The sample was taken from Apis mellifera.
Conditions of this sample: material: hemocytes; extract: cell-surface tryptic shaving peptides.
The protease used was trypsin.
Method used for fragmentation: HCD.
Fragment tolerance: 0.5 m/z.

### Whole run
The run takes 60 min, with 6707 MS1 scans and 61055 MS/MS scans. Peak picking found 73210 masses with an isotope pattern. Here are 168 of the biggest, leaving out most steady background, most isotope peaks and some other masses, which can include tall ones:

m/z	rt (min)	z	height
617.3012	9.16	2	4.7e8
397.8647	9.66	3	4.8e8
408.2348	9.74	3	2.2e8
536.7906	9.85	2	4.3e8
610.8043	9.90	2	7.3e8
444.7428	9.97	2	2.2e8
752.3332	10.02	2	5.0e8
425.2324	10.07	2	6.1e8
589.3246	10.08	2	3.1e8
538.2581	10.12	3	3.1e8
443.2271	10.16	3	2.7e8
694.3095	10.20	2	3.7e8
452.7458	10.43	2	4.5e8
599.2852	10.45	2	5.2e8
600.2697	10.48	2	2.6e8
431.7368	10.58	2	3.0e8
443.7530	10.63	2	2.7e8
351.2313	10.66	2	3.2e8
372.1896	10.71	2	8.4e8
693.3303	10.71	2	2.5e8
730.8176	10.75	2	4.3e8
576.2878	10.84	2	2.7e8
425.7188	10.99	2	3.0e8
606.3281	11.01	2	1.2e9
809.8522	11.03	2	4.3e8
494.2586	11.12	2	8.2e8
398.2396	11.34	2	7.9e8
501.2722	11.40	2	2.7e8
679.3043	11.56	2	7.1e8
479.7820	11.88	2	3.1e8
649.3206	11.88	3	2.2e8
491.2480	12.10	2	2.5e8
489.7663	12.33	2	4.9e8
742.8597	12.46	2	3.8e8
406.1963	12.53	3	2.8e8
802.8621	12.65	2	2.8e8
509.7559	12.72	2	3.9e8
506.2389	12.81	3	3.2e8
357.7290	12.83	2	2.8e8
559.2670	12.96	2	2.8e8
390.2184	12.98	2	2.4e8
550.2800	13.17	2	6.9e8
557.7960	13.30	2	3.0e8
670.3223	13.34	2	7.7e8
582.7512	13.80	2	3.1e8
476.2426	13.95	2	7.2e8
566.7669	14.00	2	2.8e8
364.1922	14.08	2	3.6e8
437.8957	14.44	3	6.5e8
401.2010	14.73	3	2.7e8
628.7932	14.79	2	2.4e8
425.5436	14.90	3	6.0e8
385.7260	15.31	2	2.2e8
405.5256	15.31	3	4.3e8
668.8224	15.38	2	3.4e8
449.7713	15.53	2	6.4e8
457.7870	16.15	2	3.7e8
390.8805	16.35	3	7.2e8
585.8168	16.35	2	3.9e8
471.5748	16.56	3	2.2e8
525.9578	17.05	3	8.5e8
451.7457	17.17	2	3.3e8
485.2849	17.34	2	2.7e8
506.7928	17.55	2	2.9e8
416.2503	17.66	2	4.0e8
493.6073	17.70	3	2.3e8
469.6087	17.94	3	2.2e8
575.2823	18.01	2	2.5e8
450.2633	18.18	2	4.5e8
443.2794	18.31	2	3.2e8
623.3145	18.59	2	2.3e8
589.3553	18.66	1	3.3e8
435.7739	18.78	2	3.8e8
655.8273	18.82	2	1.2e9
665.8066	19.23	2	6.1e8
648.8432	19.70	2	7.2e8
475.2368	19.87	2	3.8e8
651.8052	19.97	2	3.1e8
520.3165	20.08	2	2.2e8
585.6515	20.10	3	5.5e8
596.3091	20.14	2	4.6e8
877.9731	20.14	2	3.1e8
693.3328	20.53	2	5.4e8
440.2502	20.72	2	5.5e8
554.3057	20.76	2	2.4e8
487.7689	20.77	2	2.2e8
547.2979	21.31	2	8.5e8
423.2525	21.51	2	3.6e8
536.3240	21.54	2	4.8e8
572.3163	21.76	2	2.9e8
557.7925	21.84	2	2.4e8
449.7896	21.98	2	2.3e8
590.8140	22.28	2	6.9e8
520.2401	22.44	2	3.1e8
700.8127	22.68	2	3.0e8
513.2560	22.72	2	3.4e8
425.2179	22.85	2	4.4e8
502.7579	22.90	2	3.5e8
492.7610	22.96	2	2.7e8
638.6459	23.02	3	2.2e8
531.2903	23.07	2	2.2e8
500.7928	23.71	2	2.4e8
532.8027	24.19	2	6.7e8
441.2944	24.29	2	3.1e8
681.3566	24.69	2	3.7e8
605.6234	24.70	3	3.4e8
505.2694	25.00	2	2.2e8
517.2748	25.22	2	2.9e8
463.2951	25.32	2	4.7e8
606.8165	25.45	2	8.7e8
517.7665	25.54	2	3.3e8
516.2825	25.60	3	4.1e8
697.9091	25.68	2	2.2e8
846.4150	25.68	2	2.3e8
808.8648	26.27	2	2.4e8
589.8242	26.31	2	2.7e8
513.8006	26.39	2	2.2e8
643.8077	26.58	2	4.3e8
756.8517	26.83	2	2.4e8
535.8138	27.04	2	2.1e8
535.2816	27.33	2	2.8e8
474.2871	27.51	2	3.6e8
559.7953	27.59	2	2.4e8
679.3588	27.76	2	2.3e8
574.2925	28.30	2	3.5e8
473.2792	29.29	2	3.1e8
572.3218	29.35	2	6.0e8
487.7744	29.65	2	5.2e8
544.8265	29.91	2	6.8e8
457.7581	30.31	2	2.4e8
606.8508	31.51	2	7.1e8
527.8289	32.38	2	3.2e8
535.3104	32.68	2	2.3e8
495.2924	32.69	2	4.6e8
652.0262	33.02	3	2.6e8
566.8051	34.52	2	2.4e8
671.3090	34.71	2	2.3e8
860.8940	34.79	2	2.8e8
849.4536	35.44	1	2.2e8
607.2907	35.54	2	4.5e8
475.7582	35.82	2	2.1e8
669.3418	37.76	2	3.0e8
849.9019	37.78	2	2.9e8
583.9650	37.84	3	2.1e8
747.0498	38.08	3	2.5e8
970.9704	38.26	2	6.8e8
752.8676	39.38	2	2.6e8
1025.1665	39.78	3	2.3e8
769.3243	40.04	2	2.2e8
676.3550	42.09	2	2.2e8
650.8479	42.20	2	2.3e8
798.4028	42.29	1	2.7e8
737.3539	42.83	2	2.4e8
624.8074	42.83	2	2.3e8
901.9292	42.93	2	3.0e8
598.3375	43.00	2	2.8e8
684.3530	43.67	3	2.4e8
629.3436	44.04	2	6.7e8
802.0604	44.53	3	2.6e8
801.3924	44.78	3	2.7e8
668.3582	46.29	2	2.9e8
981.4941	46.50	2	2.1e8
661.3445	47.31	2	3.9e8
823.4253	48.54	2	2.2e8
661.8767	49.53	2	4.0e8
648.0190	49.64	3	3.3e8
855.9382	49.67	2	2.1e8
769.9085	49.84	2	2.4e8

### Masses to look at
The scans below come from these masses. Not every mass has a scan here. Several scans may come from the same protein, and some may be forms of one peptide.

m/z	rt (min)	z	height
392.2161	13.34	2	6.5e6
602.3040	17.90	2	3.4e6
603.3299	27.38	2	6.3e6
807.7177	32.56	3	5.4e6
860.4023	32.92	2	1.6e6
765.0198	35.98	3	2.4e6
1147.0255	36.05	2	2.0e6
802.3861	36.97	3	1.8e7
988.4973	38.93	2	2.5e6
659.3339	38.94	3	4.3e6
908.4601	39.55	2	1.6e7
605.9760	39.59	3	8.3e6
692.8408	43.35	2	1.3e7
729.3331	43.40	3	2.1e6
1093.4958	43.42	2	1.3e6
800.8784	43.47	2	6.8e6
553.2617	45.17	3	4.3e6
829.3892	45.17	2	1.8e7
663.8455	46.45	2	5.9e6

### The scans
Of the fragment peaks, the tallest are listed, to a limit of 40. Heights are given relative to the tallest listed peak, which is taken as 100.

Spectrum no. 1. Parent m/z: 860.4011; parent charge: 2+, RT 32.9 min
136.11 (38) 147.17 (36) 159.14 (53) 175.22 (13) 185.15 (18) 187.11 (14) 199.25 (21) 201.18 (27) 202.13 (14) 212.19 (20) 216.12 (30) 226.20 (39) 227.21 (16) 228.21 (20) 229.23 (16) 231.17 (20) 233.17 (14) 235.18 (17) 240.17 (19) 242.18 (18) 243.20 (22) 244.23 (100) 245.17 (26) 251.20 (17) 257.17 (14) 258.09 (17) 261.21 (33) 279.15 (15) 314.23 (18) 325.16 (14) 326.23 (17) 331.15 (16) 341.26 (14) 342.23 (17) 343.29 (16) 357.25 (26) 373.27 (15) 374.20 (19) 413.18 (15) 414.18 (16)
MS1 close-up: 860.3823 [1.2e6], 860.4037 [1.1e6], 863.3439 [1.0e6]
Proposed peptide: GTSNPNNVDYDWLPK [25%]
Source protein: Translocon-associated protein subunit alpha (LOC551353, A0A7M7RAK6), if the peptide is right
Peak identities: 147.17 -> y(1), 244.23 -> y(2), 357.25 -> y(3), 226.20 -> y(2)-H2O, 228.21 -> b(3)-H2O, 342.23 -> b(4)-H2O, 136.11 -> immonium Y

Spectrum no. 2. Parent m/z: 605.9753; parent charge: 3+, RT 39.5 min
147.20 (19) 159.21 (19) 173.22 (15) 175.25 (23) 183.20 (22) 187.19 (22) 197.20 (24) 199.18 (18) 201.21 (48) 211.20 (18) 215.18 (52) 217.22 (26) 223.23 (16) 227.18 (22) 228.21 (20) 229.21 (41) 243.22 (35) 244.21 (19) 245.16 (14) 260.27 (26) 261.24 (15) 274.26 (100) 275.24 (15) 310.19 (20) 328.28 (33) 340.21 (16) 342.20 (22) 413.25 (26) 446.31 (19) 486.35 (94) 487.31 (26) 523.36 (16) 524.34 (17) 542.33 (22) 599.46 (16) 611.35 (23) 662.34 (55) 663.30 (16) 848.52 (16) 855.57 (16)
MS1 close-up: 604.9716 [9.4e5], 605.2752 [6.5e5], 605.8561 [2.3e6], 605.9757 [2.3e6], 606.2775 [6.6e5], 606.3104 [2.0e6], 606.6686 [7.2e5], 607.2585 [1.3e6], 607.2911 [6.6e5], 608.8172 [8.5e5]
Proposed peptide: EVVVPPFAESVSEGDVR [99%]
Source protein: Dihydrolipoyllysine-residue succinyltransferase component of 2-oxoglutarate dehydrogenase complex, mitochondrial (LOC409155, A0A7M7R3D9)
Peak identities: 175.25 -> y(1), 274.26 -> y(2), 446.31 -> y(4), 662.34 -> y(6), 848.52 -> y(8), 229.21 -> b(2), 328.28 -> b(3), 524.34 -> b(5), 211.20 -> b(2)-H2O, 310.19 -> b(3)-H2O, 201.21 -> a(2), 663.30 -> y(6)+i

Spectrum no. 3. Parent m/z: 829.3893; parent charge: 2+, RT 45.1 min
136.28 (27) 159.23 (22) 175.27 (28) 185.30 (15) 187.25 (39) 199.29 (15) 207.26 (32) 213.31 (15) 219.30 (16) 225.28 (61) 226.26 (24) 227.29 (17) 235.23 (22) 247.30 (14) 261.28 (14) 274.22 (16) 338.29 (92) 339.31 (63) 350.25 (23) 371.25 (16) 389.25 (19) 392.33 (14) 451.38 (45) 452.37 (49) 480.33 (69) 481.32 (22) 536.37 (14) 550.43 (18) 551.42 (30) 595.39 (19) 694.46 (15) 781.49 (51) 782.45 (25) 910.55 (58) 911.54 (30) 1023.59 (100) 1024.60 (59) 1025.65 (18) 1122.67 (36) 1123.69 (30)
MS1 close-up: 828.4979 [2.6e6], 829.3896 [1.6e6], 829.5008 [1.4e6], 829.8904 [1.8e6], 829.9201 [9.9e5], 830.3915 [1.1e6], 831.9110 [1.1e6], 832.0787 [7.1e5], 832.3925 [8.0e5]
Proposed peptide: GESDFVLESVDASFR [99%]
Source protein: Translocon-associated protein subunit alpha (LOC551353, A0A7M7RAK6)
Peak identities: 175.27 -> y(1), 480.33 -> y(4), 595.39 -> y(5), 694.46 -> y(6), 781.49 -> y(7), 910.55 -> y(8), 1023.59 -> y(9), 1122.67 -> y(10), 187.25 -> b(2), 274.22 -> b(3), 389.25 -> b(4), 536.37 -> b(5), 392.33 -> y(3)-NH3, 371.25 -> b(4)-H2O, 159.23 -> a(2), 481.32 -> y(4)+i, 782.45 -> y(7)+i, 911.54 -> y(8)+i, 1024.60 -> y(9)+i, 1123.69 -> y(10)+i

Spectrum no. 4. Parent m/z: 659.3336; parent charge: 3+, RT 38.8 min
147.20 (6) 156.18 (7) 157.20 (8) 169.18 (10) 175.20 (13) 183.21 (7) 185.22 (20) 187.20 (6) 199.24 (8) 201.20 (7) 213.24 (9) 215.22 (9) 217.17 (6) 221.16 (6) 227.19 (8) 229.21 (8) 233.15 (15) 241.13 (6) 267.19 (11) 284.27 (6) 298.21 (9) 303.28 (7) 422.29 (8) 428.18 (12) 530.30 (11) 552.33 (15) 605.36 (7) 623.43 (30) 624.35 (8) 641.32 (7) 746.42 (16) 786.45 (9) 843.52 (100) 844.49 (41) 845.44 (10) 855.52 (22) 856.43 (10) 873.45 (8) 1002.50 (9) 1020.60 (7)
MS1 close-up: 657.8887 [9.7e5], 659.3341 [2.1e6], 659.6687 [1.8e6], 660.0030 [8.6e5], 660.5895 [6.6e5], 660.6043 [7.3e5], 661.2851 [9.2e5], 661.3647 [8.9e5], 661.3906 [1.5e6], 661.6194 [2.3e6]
Proposed peptide: HEATLAYSFIPSENLAGR [99%]
Source protein: Translocon-associated protein subunit alpha (LOC551353, A0A7M7RAK6)
Peak identities: 175.20 -> y(1), 303.28 -> y(3), 530.30 -> y(5), 746.42 -> y(7), 843.52 -> y(8), 267.19 -> b(2), 623.43 -> b(6), 786.45 -> b(7), 873.45 -> b(8), 1020.60 -> b(9), 157.20 -> y(1)-H2O, 215.22 -> y(2)-NH3, 641.32 -> y(6)-H2O, 605.36 -> b(6)-H2O, 1002.50 -> b(9)-H2O, 552.33 -> b(5) or y(10)(2+), 855.52 -> y(16)(2+) or b(8)-H2O, 624.35 -> b(6)+i, 844.49 -> y(8)+i

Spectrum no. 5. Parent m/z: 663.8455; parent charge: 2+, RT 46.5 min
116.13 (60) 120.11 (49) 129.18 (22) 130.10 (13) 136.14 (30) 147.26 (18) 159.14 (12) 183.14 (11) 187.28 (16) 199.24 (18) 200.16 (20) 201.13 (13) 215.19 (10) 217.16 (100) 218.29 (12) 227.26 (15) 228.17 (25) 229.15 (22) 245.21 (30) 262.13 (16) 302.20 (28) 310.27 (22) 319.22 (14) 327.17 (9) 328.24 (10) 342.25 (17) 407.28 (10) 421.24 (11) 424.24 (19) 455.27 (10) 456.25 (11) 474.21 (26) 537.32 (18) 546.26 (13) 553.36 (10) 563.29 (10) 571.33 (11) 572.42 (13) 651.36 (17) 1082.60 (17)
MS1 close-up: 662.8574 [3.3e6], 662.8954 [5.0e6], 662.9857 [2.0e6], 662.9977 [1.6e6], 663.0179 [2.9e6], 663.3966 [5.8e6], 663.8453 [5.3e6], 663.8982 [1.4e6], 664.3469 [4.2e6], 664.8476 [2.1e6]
Proposed peptide: PFGFNINLNYK [99%]
Source protein: Translocon-associated protein subunit alpha (LOC551353, A0A7M7RAK6)
Peak identities: 147.26 -> y(1), 310.27 -> y(2), 424.24 -> y(3), 537.32 -> y(4), 651.36 -> y(5), 1082.60 -> y(9), 245.21 -> b(2), 302.20 -> b(3), 563.29 -> b(5), 129.18 -> y(1)-H2O, 407.28 -> y(3)-NH3, 227.26 -> b(2)-H2O, 228.17 -> b(2)-NH3, 546.26 -> b(5)-NH3, 217.16 -> a(2), 421.24 -> a(4), 120.11 -> immonium F, 136.14 -> immonium Y

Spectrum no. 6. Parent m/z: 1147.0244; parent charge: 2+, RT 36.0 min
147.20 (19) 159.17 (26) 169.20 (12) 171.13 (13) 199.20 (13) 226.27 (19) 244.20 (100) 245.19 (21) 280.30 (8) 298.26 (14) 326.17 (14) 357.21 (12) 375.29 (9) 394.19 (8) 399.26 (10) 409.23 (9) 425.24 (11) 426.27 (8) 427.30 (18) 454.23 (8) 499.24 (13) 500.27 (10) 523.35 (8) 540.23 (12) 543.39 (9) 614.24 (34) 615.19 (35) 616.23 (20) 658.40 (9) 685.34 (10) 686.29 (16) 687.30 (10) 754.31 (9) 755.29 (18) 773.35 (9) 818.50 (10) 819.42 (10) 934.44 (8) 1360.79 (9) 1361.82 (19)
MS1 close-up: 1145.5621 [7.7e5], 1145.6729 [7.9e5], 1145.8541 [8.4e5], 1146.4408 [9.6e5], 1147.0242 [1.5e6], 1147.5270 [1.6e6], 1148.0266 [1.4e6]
Proposed peptide: TPVEM(+15.99)GTSNPNNVDYDWLPK [98%]
Source protein: Translocon-associated protein subunit alpha (LOC551353, A0A7M7RAK6)
Peak identities: 147.20 -> y(1), 244.20 -> y(2), 357.21 -> y(3), 543.39 -> y(4), 658.40 -> y(5), 1360.79 -> y(11), 199.20 -> b(2), 298.26 -> b(3), 427.30 -> b(4), 819.42 -> b(8), 226.27 -> y(2)-H2O, 280.30 -> b(3)-H2O, 409.23 -> b(4)-H2O, 171.13 -> a(2), 399.26 -> a(4), 159.17 -> immonium W

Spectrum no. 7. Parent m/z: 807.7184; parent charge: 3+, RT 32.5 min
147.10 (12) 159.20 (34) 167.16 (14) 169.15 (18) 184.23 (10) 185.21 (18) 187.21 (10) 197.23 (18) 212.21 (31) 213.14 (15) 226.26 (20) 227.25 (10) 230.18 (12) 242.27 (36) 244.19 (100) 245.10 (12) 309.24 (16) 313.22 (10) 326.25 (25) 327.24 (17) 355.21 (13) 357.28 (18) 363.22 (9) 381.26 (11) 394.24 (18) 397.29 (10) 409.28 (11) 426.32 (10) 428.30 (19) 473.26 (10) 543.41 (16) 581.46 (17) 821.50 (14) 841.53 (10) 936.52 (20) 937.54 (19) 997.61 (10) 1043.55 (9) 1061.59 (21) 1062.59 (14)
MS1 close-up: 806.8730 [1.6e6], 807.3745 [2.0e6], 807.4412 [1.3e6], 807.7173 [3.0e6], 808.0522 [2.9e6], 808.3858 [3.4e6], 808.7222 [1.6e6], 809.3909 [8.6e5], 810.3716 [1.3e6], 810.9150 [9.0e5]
Compared with scan 6, this peptide measures about 128.10 Da heavier. The peaks in common include scan 6's y(1), y(2), y(3) and y(4). Moved by the same mass: that scan's b(3) to 426.32 (b(4) here).
Proposed peptide: KTPVEM(+15.99)GTSNPNNVDYDWLPK [99%]
Source protein: Translocon-associated protein subunit alpha (LOC551353, A0A7M7RAK6)
Peak identities: 147.10 -> y(1), 244.19 -> y(2), 357.28 -> y(3), 543.41 -> y(4), 821.50 -> y(6), 936.52 -> y(7), 230.18 -> b(2), 426.32 -> b(4), 1061.59 -> b(10), 226.26 -> y(2)-H2O, 212.21 -> b(2)-H2O, 309.24 -> b(3)-H2O, 409.28 -> b(4)-NH3, 1043.55 -> b(10)-H2O, 159.20 -> immonium W, 1062.59 -> b(10)+i

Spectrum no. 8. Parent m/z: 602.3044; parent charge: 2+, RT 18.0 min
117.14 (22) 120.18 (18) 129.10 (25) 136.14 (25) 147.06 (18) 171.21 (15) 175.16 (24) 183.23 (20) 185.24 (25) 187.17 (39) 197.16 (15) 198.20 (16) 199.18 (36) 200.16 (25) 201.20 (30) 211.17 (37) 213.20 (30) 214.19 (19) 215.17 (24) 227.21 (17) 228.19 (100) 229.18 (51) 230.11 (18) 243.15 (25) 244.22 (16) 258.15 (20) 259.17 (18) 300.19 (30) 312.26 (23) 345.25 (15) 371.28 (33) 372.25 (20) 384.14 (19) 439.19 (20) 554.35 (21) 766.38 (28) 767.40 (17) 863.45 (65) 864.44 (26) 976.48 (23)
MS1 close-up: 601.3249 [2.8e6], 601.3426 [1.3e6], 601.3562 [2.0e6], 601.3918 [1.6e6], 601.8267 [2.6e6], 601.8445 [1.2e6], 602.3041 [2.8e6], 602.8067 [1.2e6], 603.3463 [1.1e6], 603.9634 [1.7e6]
Proposed peptide: VQLPPDDYTR [99%]
Source protein: Dihydrolipoyllysine-residue succinyltransferase component of 2-oxoglutarate dehydrogenase complex, mitochondrial (LOC409155, A0A7M7R3D9)
Peak identities: 175.16 -> y(1), 439.19 -> y(3), 554.35 -> y(4), 766.38 -> y(6), 863.45 -> y(7), 976.48 -> y(8), 228.19 -> b(2), 258.15 -> y(2)-H2O, 211.17 -> b(2)-NH3, 136.14 -> immonium Y, 767.40 -> y(6)+i, 864.44 -> y(7)+i

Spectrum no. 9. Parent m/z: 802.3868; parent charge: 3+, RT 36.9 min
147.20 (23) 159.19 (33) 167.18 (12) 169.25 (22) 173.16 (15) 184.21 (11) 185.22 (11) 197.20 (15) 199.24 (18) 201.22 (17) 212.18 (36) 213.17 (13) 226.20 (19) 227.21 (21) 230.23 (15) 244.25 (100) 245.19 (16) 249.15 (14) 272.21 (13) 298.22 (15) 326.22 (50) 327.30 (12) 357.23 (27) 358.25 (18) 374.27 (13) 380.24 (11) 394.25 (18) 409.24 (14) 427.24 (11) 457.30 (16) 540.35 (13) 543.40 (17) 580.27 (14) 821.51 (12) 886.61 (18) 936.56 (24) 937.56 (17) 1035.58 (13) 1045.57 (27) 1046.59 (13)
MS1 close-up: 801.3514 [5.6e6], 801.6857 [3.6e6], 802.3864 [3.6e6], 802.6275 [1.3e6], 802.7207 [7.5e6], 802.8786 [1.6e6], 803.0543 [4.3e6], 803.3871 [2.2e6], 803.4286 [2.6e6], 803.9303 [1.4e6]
Relative to scan 7, this peptide measures about 15.99 Da lighter. Shared peaks include that scan's b(2), y(1), y(2), y(3), y(4), y(6) and y(7). Shifted by that mass: that scan's b(10) to 1045.57.
Proposed peptide: KTPVEMGTSNPNNVDYDWLPK [99%]
Source protein: Translocon-associated protein subunit alpha (LOC551353, A0A7M7RAK6)
Peak identities: 147.20 -> y(1), 244.25 -> y(2), 357.23 -> y(3), 543.40 -> y(4), 272.21 -> y(4)(2+), 821.51 -> y(6), 936.56 -> y(7), 1035.58 -> y(8), 230.23 -> b(2), 1045.57 -> b(10), 226.20 -> y(2)-H2O, 227.21 -> y(2)-NH3, 212.18 -> b(2)-H2O, 409.24 -> b(4)-NH3, 159.19 -> immonium W, 937.56 -> y(7)+i, 1046.59 -> b(10)+i

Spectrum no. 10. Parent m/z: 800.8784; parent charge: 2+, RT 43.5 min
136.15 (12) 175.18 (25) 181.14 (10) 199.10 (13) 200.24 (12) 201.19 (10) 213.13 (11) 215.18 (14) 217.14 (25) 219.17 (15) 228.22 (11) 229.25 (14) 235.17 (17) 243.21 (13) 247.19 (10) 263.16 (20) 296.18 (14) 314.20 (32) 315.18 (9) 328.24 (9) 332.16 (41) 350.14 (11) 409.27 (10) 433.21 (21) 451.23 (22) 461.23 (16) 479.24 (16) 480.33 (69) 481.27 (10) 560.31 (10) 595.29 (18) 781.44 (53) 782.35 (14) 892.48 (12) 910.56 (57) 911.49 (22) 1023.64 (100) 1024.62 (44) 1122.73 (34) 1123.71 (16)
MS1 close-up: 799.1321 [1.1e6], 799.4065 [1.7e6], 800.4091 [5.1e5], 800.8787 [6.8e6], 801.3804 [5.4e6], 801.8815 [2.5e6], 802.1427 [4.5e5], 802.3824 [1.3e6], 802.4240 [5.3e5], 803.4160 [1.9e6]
Compared with scan 3, this peptide measures about 57.02 Da lighter. Recurring here: scan 3's y(1), y(4), y(5), y(7), y(8), y(9) and y(10). Shifted by that mass: that scan's b(3) to 217.14 (b(2) here), b(4) to 332.16 (b(3) here), b(5) to 479.24 (b(4) here).
Proposed peptide: ESDFVLESVDASFR [99%]
Source protein: Translocon-associated protein subunit alpha (LOC551353, A0A7M7RAK6)
Peak identities: 175.18 -> y(1), 409.27 -> y(3), 480.33 -> y(4), 595.29 -> y(5), 781.44 -> y(7), 910.56 -> y(8), 1023.64 -> y(9), 1122.73 -> y(10), 217.14 -> b(2), 332.16 -> b(3), 479.24 -> b(4), 892.48 -> y(8)-H2O, 199.10 -> b(2)-H2O, 314.20 -> b(3)-H2O, 461.23 -> b(4)-H2O, 560.31 -> b(5)-H2O, 451.23 -> a(4), 481.27 -> y(4)+i, 782.35 -> y(7)+i, 911.49 -> y(8)+i, 1024.62 -> y(9)+i, 1123.71 -> y(10)+i

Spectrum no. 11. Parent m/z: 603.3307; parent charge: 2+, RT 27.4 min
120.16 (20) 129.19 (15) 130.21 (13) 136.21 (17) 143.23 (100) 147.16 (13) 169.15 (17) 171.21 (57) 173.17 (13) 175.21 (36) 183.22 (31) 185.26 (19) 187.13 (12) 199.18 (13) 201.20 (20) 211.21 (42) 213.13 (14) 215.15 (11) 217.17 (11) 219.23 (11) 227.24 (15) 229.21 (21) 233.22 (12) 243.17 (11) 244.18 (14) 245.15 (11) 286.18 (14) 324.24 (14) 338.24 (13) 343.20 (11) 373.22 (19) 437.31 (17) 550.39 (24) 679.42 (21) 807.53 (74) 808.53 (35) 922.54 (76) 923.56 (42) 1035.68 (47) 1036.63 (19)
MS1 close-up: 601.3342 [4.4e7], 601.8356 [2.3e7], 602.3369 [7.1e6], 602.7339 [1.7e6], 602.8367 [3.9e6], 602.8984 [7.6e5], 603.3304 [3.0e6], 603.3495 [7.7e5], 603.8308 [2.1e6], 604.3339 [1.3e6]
Proposed peptide: AVIDGAEIVYR [99%]
Source protein: Dihydrolipoyllysine-residue succinyltransferase component of 2-oxoglutarate dehydrogenase complex, mitochondrial (LOC409155, A0A7M7R3D9)
Peak identities: 175.21 -> y(1), 338.24 -> y(2), 437.31 -> y(3), 550.39 -> y(4), 679.42 -> y(5), 807.53 -> y(7), 922.54 -> y(8), 1035.68 -> y(9), 171.21 -> b(2), 143.23 -> a(2), 136.21 -> immonium Y, 808.53 -> y(7)+i, 923.56 -> y(8)+i, 1036.63 -> y(9)+i

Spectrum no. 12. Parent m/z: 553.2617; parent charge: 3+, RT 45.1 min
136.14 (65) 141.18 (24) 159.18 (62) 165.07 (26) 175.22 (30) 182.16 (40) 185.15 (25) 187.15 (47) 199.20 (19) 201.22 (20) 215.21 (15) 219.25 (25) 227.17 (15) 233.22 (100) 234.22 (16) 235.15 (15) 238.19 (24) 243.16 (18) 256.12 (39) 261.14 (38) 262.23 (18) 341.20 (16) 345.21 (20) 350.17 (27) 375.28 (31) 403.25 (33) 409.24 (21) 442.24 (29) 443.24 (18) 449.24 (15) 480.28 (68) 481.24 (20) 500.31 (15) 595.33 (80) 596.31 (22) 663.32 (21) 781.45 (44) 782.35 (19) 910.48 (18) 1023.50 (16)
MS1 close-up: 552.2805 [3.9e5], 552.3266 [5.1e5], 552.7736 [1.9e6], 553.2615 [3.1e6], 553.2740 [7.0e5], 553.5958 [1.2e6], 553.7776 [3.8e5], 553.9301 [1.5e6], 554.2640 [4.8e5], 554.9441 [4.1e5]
Same neutral mass as scan 3, in a different charge state and at about the same time. Recurring here: that scan's b(2), y(1), y(4), y(5), y(7), y(8) and y(9).
Proposed peptide: GESDFVLESVDASFR [99%]
Source protein: Translocon-associated protein subunit alpha (LOC551353, A0A7M7RAK6)
Peak identities: 175.22 -> y(1), 409.24 -> y(3), 480.28 -> y(4), 595.33 -> y(5), 781.45 -> y(7), 910.48 -> y(8), 1023.50 -> y(9), 187.15 -> b(2), 256.12 -> b(3)-H2O, 159.18 -> a(2), 481.24 -> y(4)+i, 596.31 -> y(5)+i, 782.35 -> y(7)+i

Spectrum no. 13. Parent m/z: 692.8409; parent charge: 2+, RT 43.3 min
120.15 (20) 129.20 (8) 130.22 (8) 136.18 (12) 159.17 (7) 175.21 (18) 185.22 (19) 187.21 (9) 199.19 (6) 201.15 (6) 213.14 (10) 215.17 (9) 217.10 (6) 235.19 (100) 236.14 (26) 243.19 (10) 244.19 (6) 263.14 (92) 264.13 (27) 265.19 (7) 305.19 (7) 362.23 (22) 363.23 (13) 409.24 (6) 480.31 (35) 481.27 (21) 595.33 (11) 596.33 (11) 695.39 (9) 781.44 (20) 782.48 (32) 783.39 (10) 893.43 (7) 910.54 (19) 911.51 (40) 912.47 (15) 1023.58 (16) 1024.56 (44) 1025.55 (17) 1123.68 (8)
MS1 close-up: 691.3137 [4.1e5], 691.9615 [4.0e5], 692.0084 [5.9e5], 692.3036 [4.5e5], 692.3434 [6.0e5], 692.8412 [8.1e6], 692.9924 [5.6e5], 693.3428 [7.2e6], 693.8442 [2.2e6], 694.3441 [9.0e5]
Relative to scan 10, the neutral mass is about 216.08 Da lighter. The peaks in common include scan 10's y(1), y(3), y(4), y(5), y(7), y(8) and y(9). Moved by the same mass: scan 10's b(4) to 263.14 (b(2) here).
Proposed peptide: DFVLESVDASFR [99%]
Source protein: Translocon-associated protein subunit alpha (LOC551353, A0A7M7RAK6)
Peak identities: 175.21 -> y(1), 409.24 -> y(3), 480.31 -> y(4), 595.33 -> y(5), 781.44 -> y(7), 910.54 -> y(8), 1023.58 -> y(9), 263.14 -> b(2), 362.23 -> b(3), 305.19 -> y(2)-NH3, 893.43 -> y(8)-NH3, 235.19 -> a(2), 120.15 -> immonium F

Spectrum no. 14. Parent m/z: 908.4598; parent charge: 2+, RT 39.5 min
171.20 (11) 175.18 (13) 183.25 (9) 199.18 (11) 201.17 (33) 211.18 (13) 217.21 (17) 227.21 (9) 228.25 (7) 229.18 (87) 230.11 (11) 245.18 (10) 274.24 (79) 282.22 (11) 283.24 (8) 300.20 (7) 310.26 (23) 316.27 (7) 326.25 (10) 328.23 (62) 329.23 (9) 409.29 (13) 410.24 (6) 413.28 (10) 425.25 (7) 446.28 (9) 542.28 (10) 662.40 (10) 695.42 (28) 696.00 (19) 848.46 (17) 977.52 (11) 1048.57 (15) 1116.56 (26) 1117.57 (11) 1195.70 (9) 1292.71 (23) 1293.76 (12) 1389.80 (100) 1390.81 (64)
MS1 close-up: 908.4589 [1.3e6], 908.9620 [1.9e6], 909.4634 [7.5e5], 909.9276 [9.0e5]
The same neutral mass as scan 2, at another charge and at about the same time. Shared peaks include that scan's b(2), b(3), y(1), y(2), y(4), y(6) and y(8).
Proposed peptide: EVVVPPFAESVSEGDVR [99%]
Source protein: Dihydrolipoyllysine-residue succinyltransferase component of 2-oxoglutarate dehydrogenase complex, mitochondrial (LOC409155, A0A7M7R3D9)
Peak identities: 175.18 -> y(1), 274.24 -> y(2), 446.28 -> y(4), 662.40 -> y(6), 848.46 -> y(8), 977.52 -> y(9), 1048.57 -> y(10), 1195.70 -> y(11), 1292.71 -> y(12), 1389.80 -> y(13), 695.42 -> y(13)(2+), 229.18 -> b(2), 328.23 -> b(3), 211.18 -> b(2)-H2O, 310.26 -> b(3)-H2O, 409.29 -> b(4)-H2O, 201.17 -> a(2), 300.20 -> a(3), 1293.76 -> y(12)+i, 1390.81 -> y(13)+i

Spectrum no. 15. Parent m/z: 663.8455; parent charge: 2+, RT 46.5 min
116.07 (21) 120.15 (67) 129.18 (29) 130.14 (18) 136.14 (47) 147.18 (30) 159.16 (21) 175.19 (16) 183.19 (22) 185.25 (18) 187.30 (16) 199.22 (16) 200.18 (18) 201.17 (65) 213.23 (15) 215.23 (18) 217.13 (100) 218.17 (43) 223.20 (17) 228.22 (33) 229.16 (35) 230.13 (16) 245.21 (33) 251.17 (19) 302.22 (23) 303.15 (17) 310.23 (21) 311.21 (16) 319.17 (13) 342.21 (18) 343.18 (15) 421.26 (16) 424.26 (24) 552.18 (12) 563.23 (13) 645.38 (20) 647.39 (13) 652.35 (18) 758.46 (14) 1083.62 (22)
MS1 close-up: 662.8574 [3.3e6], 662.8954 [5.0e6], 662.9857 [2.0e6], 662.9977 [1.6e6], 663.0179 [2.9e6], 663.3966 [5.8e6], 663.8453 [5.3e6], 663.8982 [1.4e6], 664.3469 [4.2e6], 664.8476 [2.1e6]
Same precursor as scan 5 and at about the same time. Recurring here: scan 5's b(2), b(3), b(5), y(1), y(2) and y(3).
Proposed peptide: PFGFNINLNYK [99%]
Source protein: Translocon-associated protein subunit alpha (LOC551353, A0A7M7RAK6)
Peak identities: 147.18 -> y(1), 310.23 -> y(2), 424.26 -> y(3), 245.21 -> b(2), 302.22 -> b(3), 563.23 -> b(5), 129.18 -> y(1)-H2O, 217.13 -> a(2), 421.26 -> a(4), 120.15 -> immonium F, 136.14 -> immonium Y

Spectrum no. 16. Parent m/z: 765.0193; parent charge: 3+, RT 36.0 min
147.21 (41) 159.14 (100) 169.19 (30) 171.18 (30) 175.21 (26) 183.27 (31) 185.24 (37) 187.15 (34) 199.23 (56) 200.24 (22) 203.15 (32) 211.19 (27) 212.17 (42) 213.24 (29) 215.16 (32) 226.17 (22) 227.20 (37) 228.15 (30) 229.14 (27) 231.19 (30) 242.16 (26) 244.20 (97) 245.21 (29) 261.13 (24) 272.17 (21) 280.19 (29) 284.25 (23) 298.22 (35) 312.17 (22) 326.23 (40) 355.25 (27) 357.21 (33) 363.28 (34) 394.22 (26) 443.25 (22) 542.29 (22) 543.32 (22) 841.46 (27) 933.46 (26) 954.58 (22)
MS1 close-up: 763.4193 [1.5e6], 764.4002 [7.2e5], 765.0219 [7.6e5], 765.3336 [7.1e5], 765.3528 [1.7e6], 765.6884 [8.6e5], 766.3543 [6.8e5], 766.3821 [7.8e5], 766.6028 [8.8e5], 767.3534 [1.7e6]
Same neutral mass as scan 6, in a different charge state and at about the same time. The peaks in common include that scan's b(2), b(3), y(1), y(2), y(3) and y(4).
Proposed peptide: TPVEM(+15.99)GTSNPNNVDYDWLPK [90%]
Source protein: Translocon-associated protein subunit alpha (LOC551353, A0A7M7RAK6)
Peak identities: 147.21 -> y(1), 244.20 -> y(2), 357.21 -> y(3), 543.32 -> y(4), 272.17 -> y(4)(2+), 199.23 -> b(2), 298.22 -> b(3), 933.46 -> b(9), 226.17 -> y(2)-H2O, 280.19 -> b(3)-H2O, 171.18 -> a(2), 159.14 -> immonium W

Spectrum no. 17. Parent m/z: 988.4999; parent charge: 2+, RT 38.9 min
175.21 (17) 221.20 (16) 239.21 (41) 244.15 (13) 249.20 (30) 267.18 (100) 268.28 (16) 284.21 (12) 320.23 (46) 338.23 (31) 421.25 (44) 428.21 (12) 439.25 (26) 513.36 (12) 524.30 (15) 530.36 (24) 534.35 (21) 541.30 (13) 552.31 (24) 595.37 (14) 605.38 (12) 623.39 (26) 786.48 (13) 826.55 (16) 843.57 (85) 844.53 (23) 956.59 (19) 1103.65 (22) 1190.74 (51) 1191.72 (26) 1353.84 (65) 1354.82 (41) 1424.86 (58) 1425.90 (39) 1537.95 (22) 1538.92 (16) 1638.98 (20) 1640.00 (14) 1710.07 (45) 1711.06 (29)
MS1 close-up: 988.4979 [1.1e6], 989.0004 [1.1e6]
Same neutral mass as scan 4, at another charge and at about the same time. The peaks in common include that scan's b(2), b(6), b(7), y(1), y(5) and y(8).
Proposed peptide: HEATLAYSFIPSENLAGR [99%]
Source protein: Translocon-associated protein subunit alpha (LOC551353, A0A7M7RAK6)
Peak identities: 175.21 -> y(1), 530.36 -> y(5), 843.57 -> y(8), 956.59 -> y(9), 1103.65 -> y(10), 1190.74 -> y(11), 1353.84 -> y(12), 1424.86 -> y(13), 1537.95 -> y(14), 1638.98 -> y(15), 1710.07 -> y(16), 267.18 -> b(2), 338.23 -> b(3), 439.25 -> b(4), 552.31 -> b(5), 623.39 -> b(6), 786.48 -> b(7), 513.36 -> y(5)-NH3, 826.55 -> y(8)-NH3, 249.20 -> b(2)-H2O, 320.23 -> b(3)-H2O, 421.25 -> b(4)-H2O, 534.35 -> b(5)-H2O, 605.38 -> b(6)-H2O, 239.21 -> a(2), 524.30 -> a(5), 595.37 -> a(6), 844.53 -> y(8)+i, 1191.72 -> y(11)+i, 1354.82 -> y(12)+i, 1425.90 -> y(13)+i, 1538.92 -> y(14)+i, 1640.00 -> y(15)+i, 1711.06 -> y(16)+i

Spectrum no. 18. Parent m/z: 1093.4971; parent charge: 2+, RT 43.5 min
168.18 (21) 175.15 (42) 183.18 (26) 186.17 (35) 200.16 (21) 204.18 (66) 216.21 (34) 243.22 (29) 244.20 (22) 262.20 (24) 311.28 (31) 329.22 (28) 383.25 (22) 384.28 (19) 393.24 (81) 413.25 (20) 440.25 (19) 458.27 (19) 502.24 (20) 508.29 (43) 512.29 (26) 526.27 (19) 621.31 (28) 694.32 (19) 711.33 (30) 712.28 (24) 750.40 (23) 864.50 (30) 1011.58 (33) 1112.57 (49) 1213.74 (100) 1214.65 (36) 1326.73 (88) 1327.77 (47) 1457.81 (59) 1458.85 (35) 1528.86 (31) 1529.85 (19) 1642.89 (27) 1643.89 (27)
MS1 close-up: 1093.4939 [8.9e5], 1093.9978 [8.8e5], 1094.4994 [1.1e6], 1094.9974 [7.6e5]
Proposed peptide: EAQNTNAMLTTFNEIDMSR [99%]
Source protein: Dihydrolipoyllysine-residue succinyltransferase component of 2-oxoglutarate dehydrogenase complex, mitochondrial (LOC409155, A0A7M7R3D9)
Peak identities: 175.15 -> y(1), 262.20 -> y(2), 393.24 -> y(3), 508.29 -> y(4), 621.31 -> y(5), 750.40 -> y(6), 864.50 -> y(7), 1011.58 -> y(8), 1112.57 -> y(9), 1213.74 -> y(10), 1326.73 -> y(11), 1457.81 -> y(12), 1528.86 -> y(13), 1642.89 -> y(14), 329.22 -> b(3), 183.18 -> b(2)-H2O, 311.28 -> b(3)-H2O, 526.27 -> b(5)-H2O, 711.33 -> b(7)-H2O, 1214.65 -> y(10)+i, 1327.77 -> y(11)+i, 1458.85 -> y(12)+i, 1529.85 -> y(13)+i, 1643.89 -> y(14)+i

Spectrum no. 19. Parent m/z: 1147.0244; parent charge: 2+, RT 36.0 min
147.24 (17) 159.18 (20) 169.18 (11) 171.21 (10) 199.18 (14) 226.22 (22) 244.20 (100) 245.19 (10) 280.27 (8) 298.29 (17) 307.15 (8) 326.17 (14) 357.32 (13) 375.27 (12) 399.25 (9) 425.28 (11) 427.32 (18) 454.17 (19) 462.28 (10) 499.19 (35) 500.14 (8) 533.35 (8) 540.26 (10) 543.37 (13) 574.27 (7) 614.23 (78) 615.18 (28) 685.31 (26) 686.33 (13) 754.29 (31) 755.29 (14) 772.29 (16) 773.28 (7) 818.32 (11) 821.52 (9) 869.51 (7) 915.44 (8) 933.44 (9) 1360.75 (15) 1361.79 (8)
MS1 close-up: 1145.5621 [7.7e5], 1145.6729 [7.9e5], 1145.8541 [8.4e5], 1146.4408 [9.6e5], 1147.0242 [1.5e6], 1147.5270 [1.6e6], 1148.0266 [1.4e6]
The same precursor as scan 6 and at about the same time. Shared peaks include scan 6's b(2), b(3), b(4), y(1), y(2), y(3), y(4) and y(11).
Proposed peptide: TPVEM(+15.99)GTSNPNNVDYDWLPK [99%]
Source protein: Translocon-associated protein subunit alpha (LOC551353, A0A7M7RAK6)
Peak identities: 147.24 -> y(1), 244.20 -> y(2), 357.32 -> y(3), 543.37 -> y(4), 821.52 -> y(6), 1360.75 -> y(11), 199.18 -> b(2), 298.29 -> b(3), 427.32 -> b(4), 574.27 -> b(5), 933.44 -> b(9), 226.22 -> y(2)-H2O, 280.27 -> b(3)-H2O, 915.44 -> b(9)-H2O, 171.21 -> a(2), 399.25 -> a(4), 159.18 -> immonium W, 1361.79 -> y(11)+i

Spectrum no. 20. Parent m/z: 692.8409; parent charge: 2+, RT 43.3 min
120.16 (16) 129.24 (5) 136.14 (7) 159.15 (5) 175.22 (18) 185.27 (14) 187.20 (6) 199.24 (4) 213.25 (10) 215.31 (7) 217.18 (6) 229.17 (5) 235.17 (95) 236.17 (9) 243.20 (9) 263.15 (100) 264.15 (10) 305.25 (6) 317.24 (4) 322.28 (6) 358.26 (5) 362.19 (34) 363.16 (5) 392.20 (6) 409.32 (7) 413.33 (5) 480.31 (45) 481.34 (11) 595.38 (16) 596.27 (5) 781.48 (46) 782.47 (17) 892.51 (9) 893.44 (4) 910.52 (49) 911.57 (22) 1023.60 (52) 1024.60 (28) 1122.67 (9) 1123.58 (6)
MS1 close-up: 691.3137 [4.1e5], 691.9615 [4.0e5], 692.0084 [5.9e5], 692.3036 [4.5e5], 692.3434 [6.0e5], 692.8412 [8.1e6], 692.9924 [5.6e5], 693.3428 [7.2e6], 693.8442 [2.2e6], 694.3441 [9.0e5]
The same precursor as scan 13 and at about the same time. Recurring here: scan 13's b(3), y(1), y(3), y(4), y(5), y(7), y(8) and y(9).
Proposed peptide: DFVLESVDASFR [99%]
Source protein: Translocon-associated protein subunit alpha (LOC551353, A0A7M7RAK6)
Peak identities: 175.22 -> y(1), 322.28 -> y(2), 409.32 -> y(3), 480.31 -> y(4), 595.38 -> y(5), 781.48 -> y(7), 910.52 -> y(8), 1023.60 -> y(9), 1122.67 -> y(10), 263.15 -> b(2), 362.19 -> b(3), 305.25 -> y(2)-NH3, 392.20 -> y(3)-NH3, 892.51 -> y(8)-H2O, 235.17 -> a(2), 120.16 -> immonium F, 363.16 -> b(3)+i, 481.34 -> y(4)+i, 596.27 -> y(5)+i, 782.47 -> y(7)+i, 911.57 -> y(8)+i, 1024.60 -> y(9)+i, 1123.58 -> y(10)+i

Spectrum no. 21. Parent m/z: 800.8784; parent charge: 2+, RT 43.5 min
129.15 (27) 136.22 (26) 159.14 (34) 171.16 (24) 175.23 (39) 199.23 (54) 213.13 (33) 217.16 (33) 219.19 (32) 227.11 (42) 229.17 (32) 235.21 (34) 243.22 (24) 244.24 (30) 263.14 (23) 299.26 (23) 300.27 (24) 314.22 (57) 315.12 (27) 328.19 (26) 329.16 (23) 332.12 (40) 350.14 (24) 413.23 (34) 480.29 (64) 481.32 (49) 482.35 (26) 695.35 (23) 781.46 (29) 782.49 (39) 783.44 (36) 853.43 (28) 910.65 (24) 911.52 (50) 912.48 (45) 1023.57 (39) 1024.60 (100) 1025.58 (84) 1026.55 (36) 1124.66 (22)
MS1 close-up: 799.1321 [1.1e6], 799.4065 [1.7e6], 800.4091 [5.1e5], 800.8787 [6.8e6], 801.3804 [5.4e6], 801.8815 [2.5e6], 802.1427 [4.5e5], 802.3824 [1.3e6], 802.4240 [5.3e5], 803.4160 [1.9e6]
Same precursor as scan 10 and at about the same time. The peaks in common include scan 10's b(2), b(3), y(1), y(4), y(7), y(8) and y(9).
Proposed peptide: ESDFVLESVDASFR [98%]
Source protein: Translocon-associated protein subunit alpha (LOC551353, A0A7M7RAK6)
Peak identities: 175.23 -> y(1), 480.29 -> y(4), 781.46 -> y(7), 910.65 -> y(8), 1023.57 -> y(9), 217.16 -> b(2), 332.12 -> b(3), 199.23 -> b(2)-H2O, 314.22 -> b(3)-H2O

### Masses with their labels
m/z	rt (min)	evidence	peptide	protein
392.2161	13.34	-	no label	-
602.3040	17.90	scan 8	VQLPPDDYTR	Dihydrolipoyllysine-residue succinyltransferase component of 2-oxoglutarate dehydrogenase complex, mitochondrial (A0A7M7R3D9)
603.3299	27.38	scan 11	AVIDGAEIVYR	Dihydrolipoyllysine-residue succinyltransferase component of 2-oxoglutarate dehydrogenase complex, mitochondrial (A0A7M7R3D9)
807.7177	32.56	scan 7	KTPVEM(+15.99)GTSNPNNVDYDWLPK	Translocon-associated protein subunit alpha (A0A7M7RAK6)
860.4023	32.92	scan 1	GTSNPNNVDYDWLPK (only a guess)	Translocon-associated protein subunit alpha (A0A7M7RAK6), if the peptide is right
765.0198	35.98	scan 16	TPVEM(+15.99)GTSNPNNVDYDWLPK	Translocon-associated protein subunit alpha (A0A7M7RAK6)
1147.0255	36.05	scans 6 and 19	TPVEM(+15.99)GTSNPNNVDYDWLPK	Translocon-associated protein subunit alpha (A0A7M7RAK6)
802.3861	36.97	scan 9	KTPVEMGTSNPNNVDYDWLPK	Translocon-associated protein subunit alpha (A0A7M7RAK6)
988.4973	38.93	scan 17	HEATLAYSFIPSENLAGR	Translocon-associated protein subunit alpha (A0A7M7RAK6)
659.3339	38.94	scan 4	HEATLAYSFIPSENLAGR	Translocon-associated protein subunit alpha (A0A7M7RAK6)
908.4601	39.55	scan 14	EVVVPPFAESVSEGDVR	Dihydrolipoyllysine-residue succinyltransferase component of 2-oxoglutarate dehydrogenase complex, mitochondrial (A0A7M7R3D9)
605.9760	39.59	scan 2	EVVVPPFAESVSEGDVR	Dihydrolipoyllysine-residue succinyltransferase component of 2-oxoglutarate dehydrogenase complex, mitochondrial (A0A7M7R3D9)
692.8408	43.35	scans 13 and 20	DFVLESVDASFR	Translocon-associated protein subunit alpha (A0A7M7RAK6)
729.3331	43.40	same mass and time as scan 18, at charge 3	EAQNTNAMLTTFNEIDMSR	Dihydrolipoyllysine-residue succinyltransferase component of 2-oxoglutarate dehydrogenase complex, mitochondrial (A0A7M7R3D9)
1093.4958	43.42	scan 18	EAQNTNAMLTTFNEIDMSR	Dihydrolipoyllysine-residue succinyltransferase component of 2-oxoglutarate dehydrogenase complex, mitochondrial (A0A7M7R3D9)
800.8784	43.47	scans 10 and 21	ESDFVLESVDASFR	Translocon-associated protein subunit alpha (A0A7M7RAK6)
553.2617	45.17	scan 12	GESDFVLESVDASFR	Translocon-associated protein subunit alpha (A0A7M7RAK6)
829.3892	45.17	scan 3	GESDFVLESVDASFR	Translocon-associated protein subunit alpha (A0A7M7RAK6)
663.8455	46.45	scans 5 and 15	PFGFNINLNYK	Translocon-associated protein subunit alpha (A0A7M7RAK6)

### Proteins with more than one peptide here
- Scans 2, 8, 11, 14 and 18: 4 peptides of Dihydrolipoyllysine-residue succinyltransferase component of 2-oxoglutarate dehydrogenase complex, mitochondrial (LOC409155, A0A7M7R3D9). These scans cover residues 79-95, 266-275, 301-319 and 361-371 of its 512 residues.
- Scans 3, 4, 5, 6, 7, 9, 10, 12, 13, 15, 16, 17, 19, 20 and 21: 7 peptides of Translocon-associated protein subunit alpha (LOC551353, A0A7M7RAK6). These scans cover residues 95-109, 134-162 and 227-247 of its 274 residues. Scan 1 may belong here too.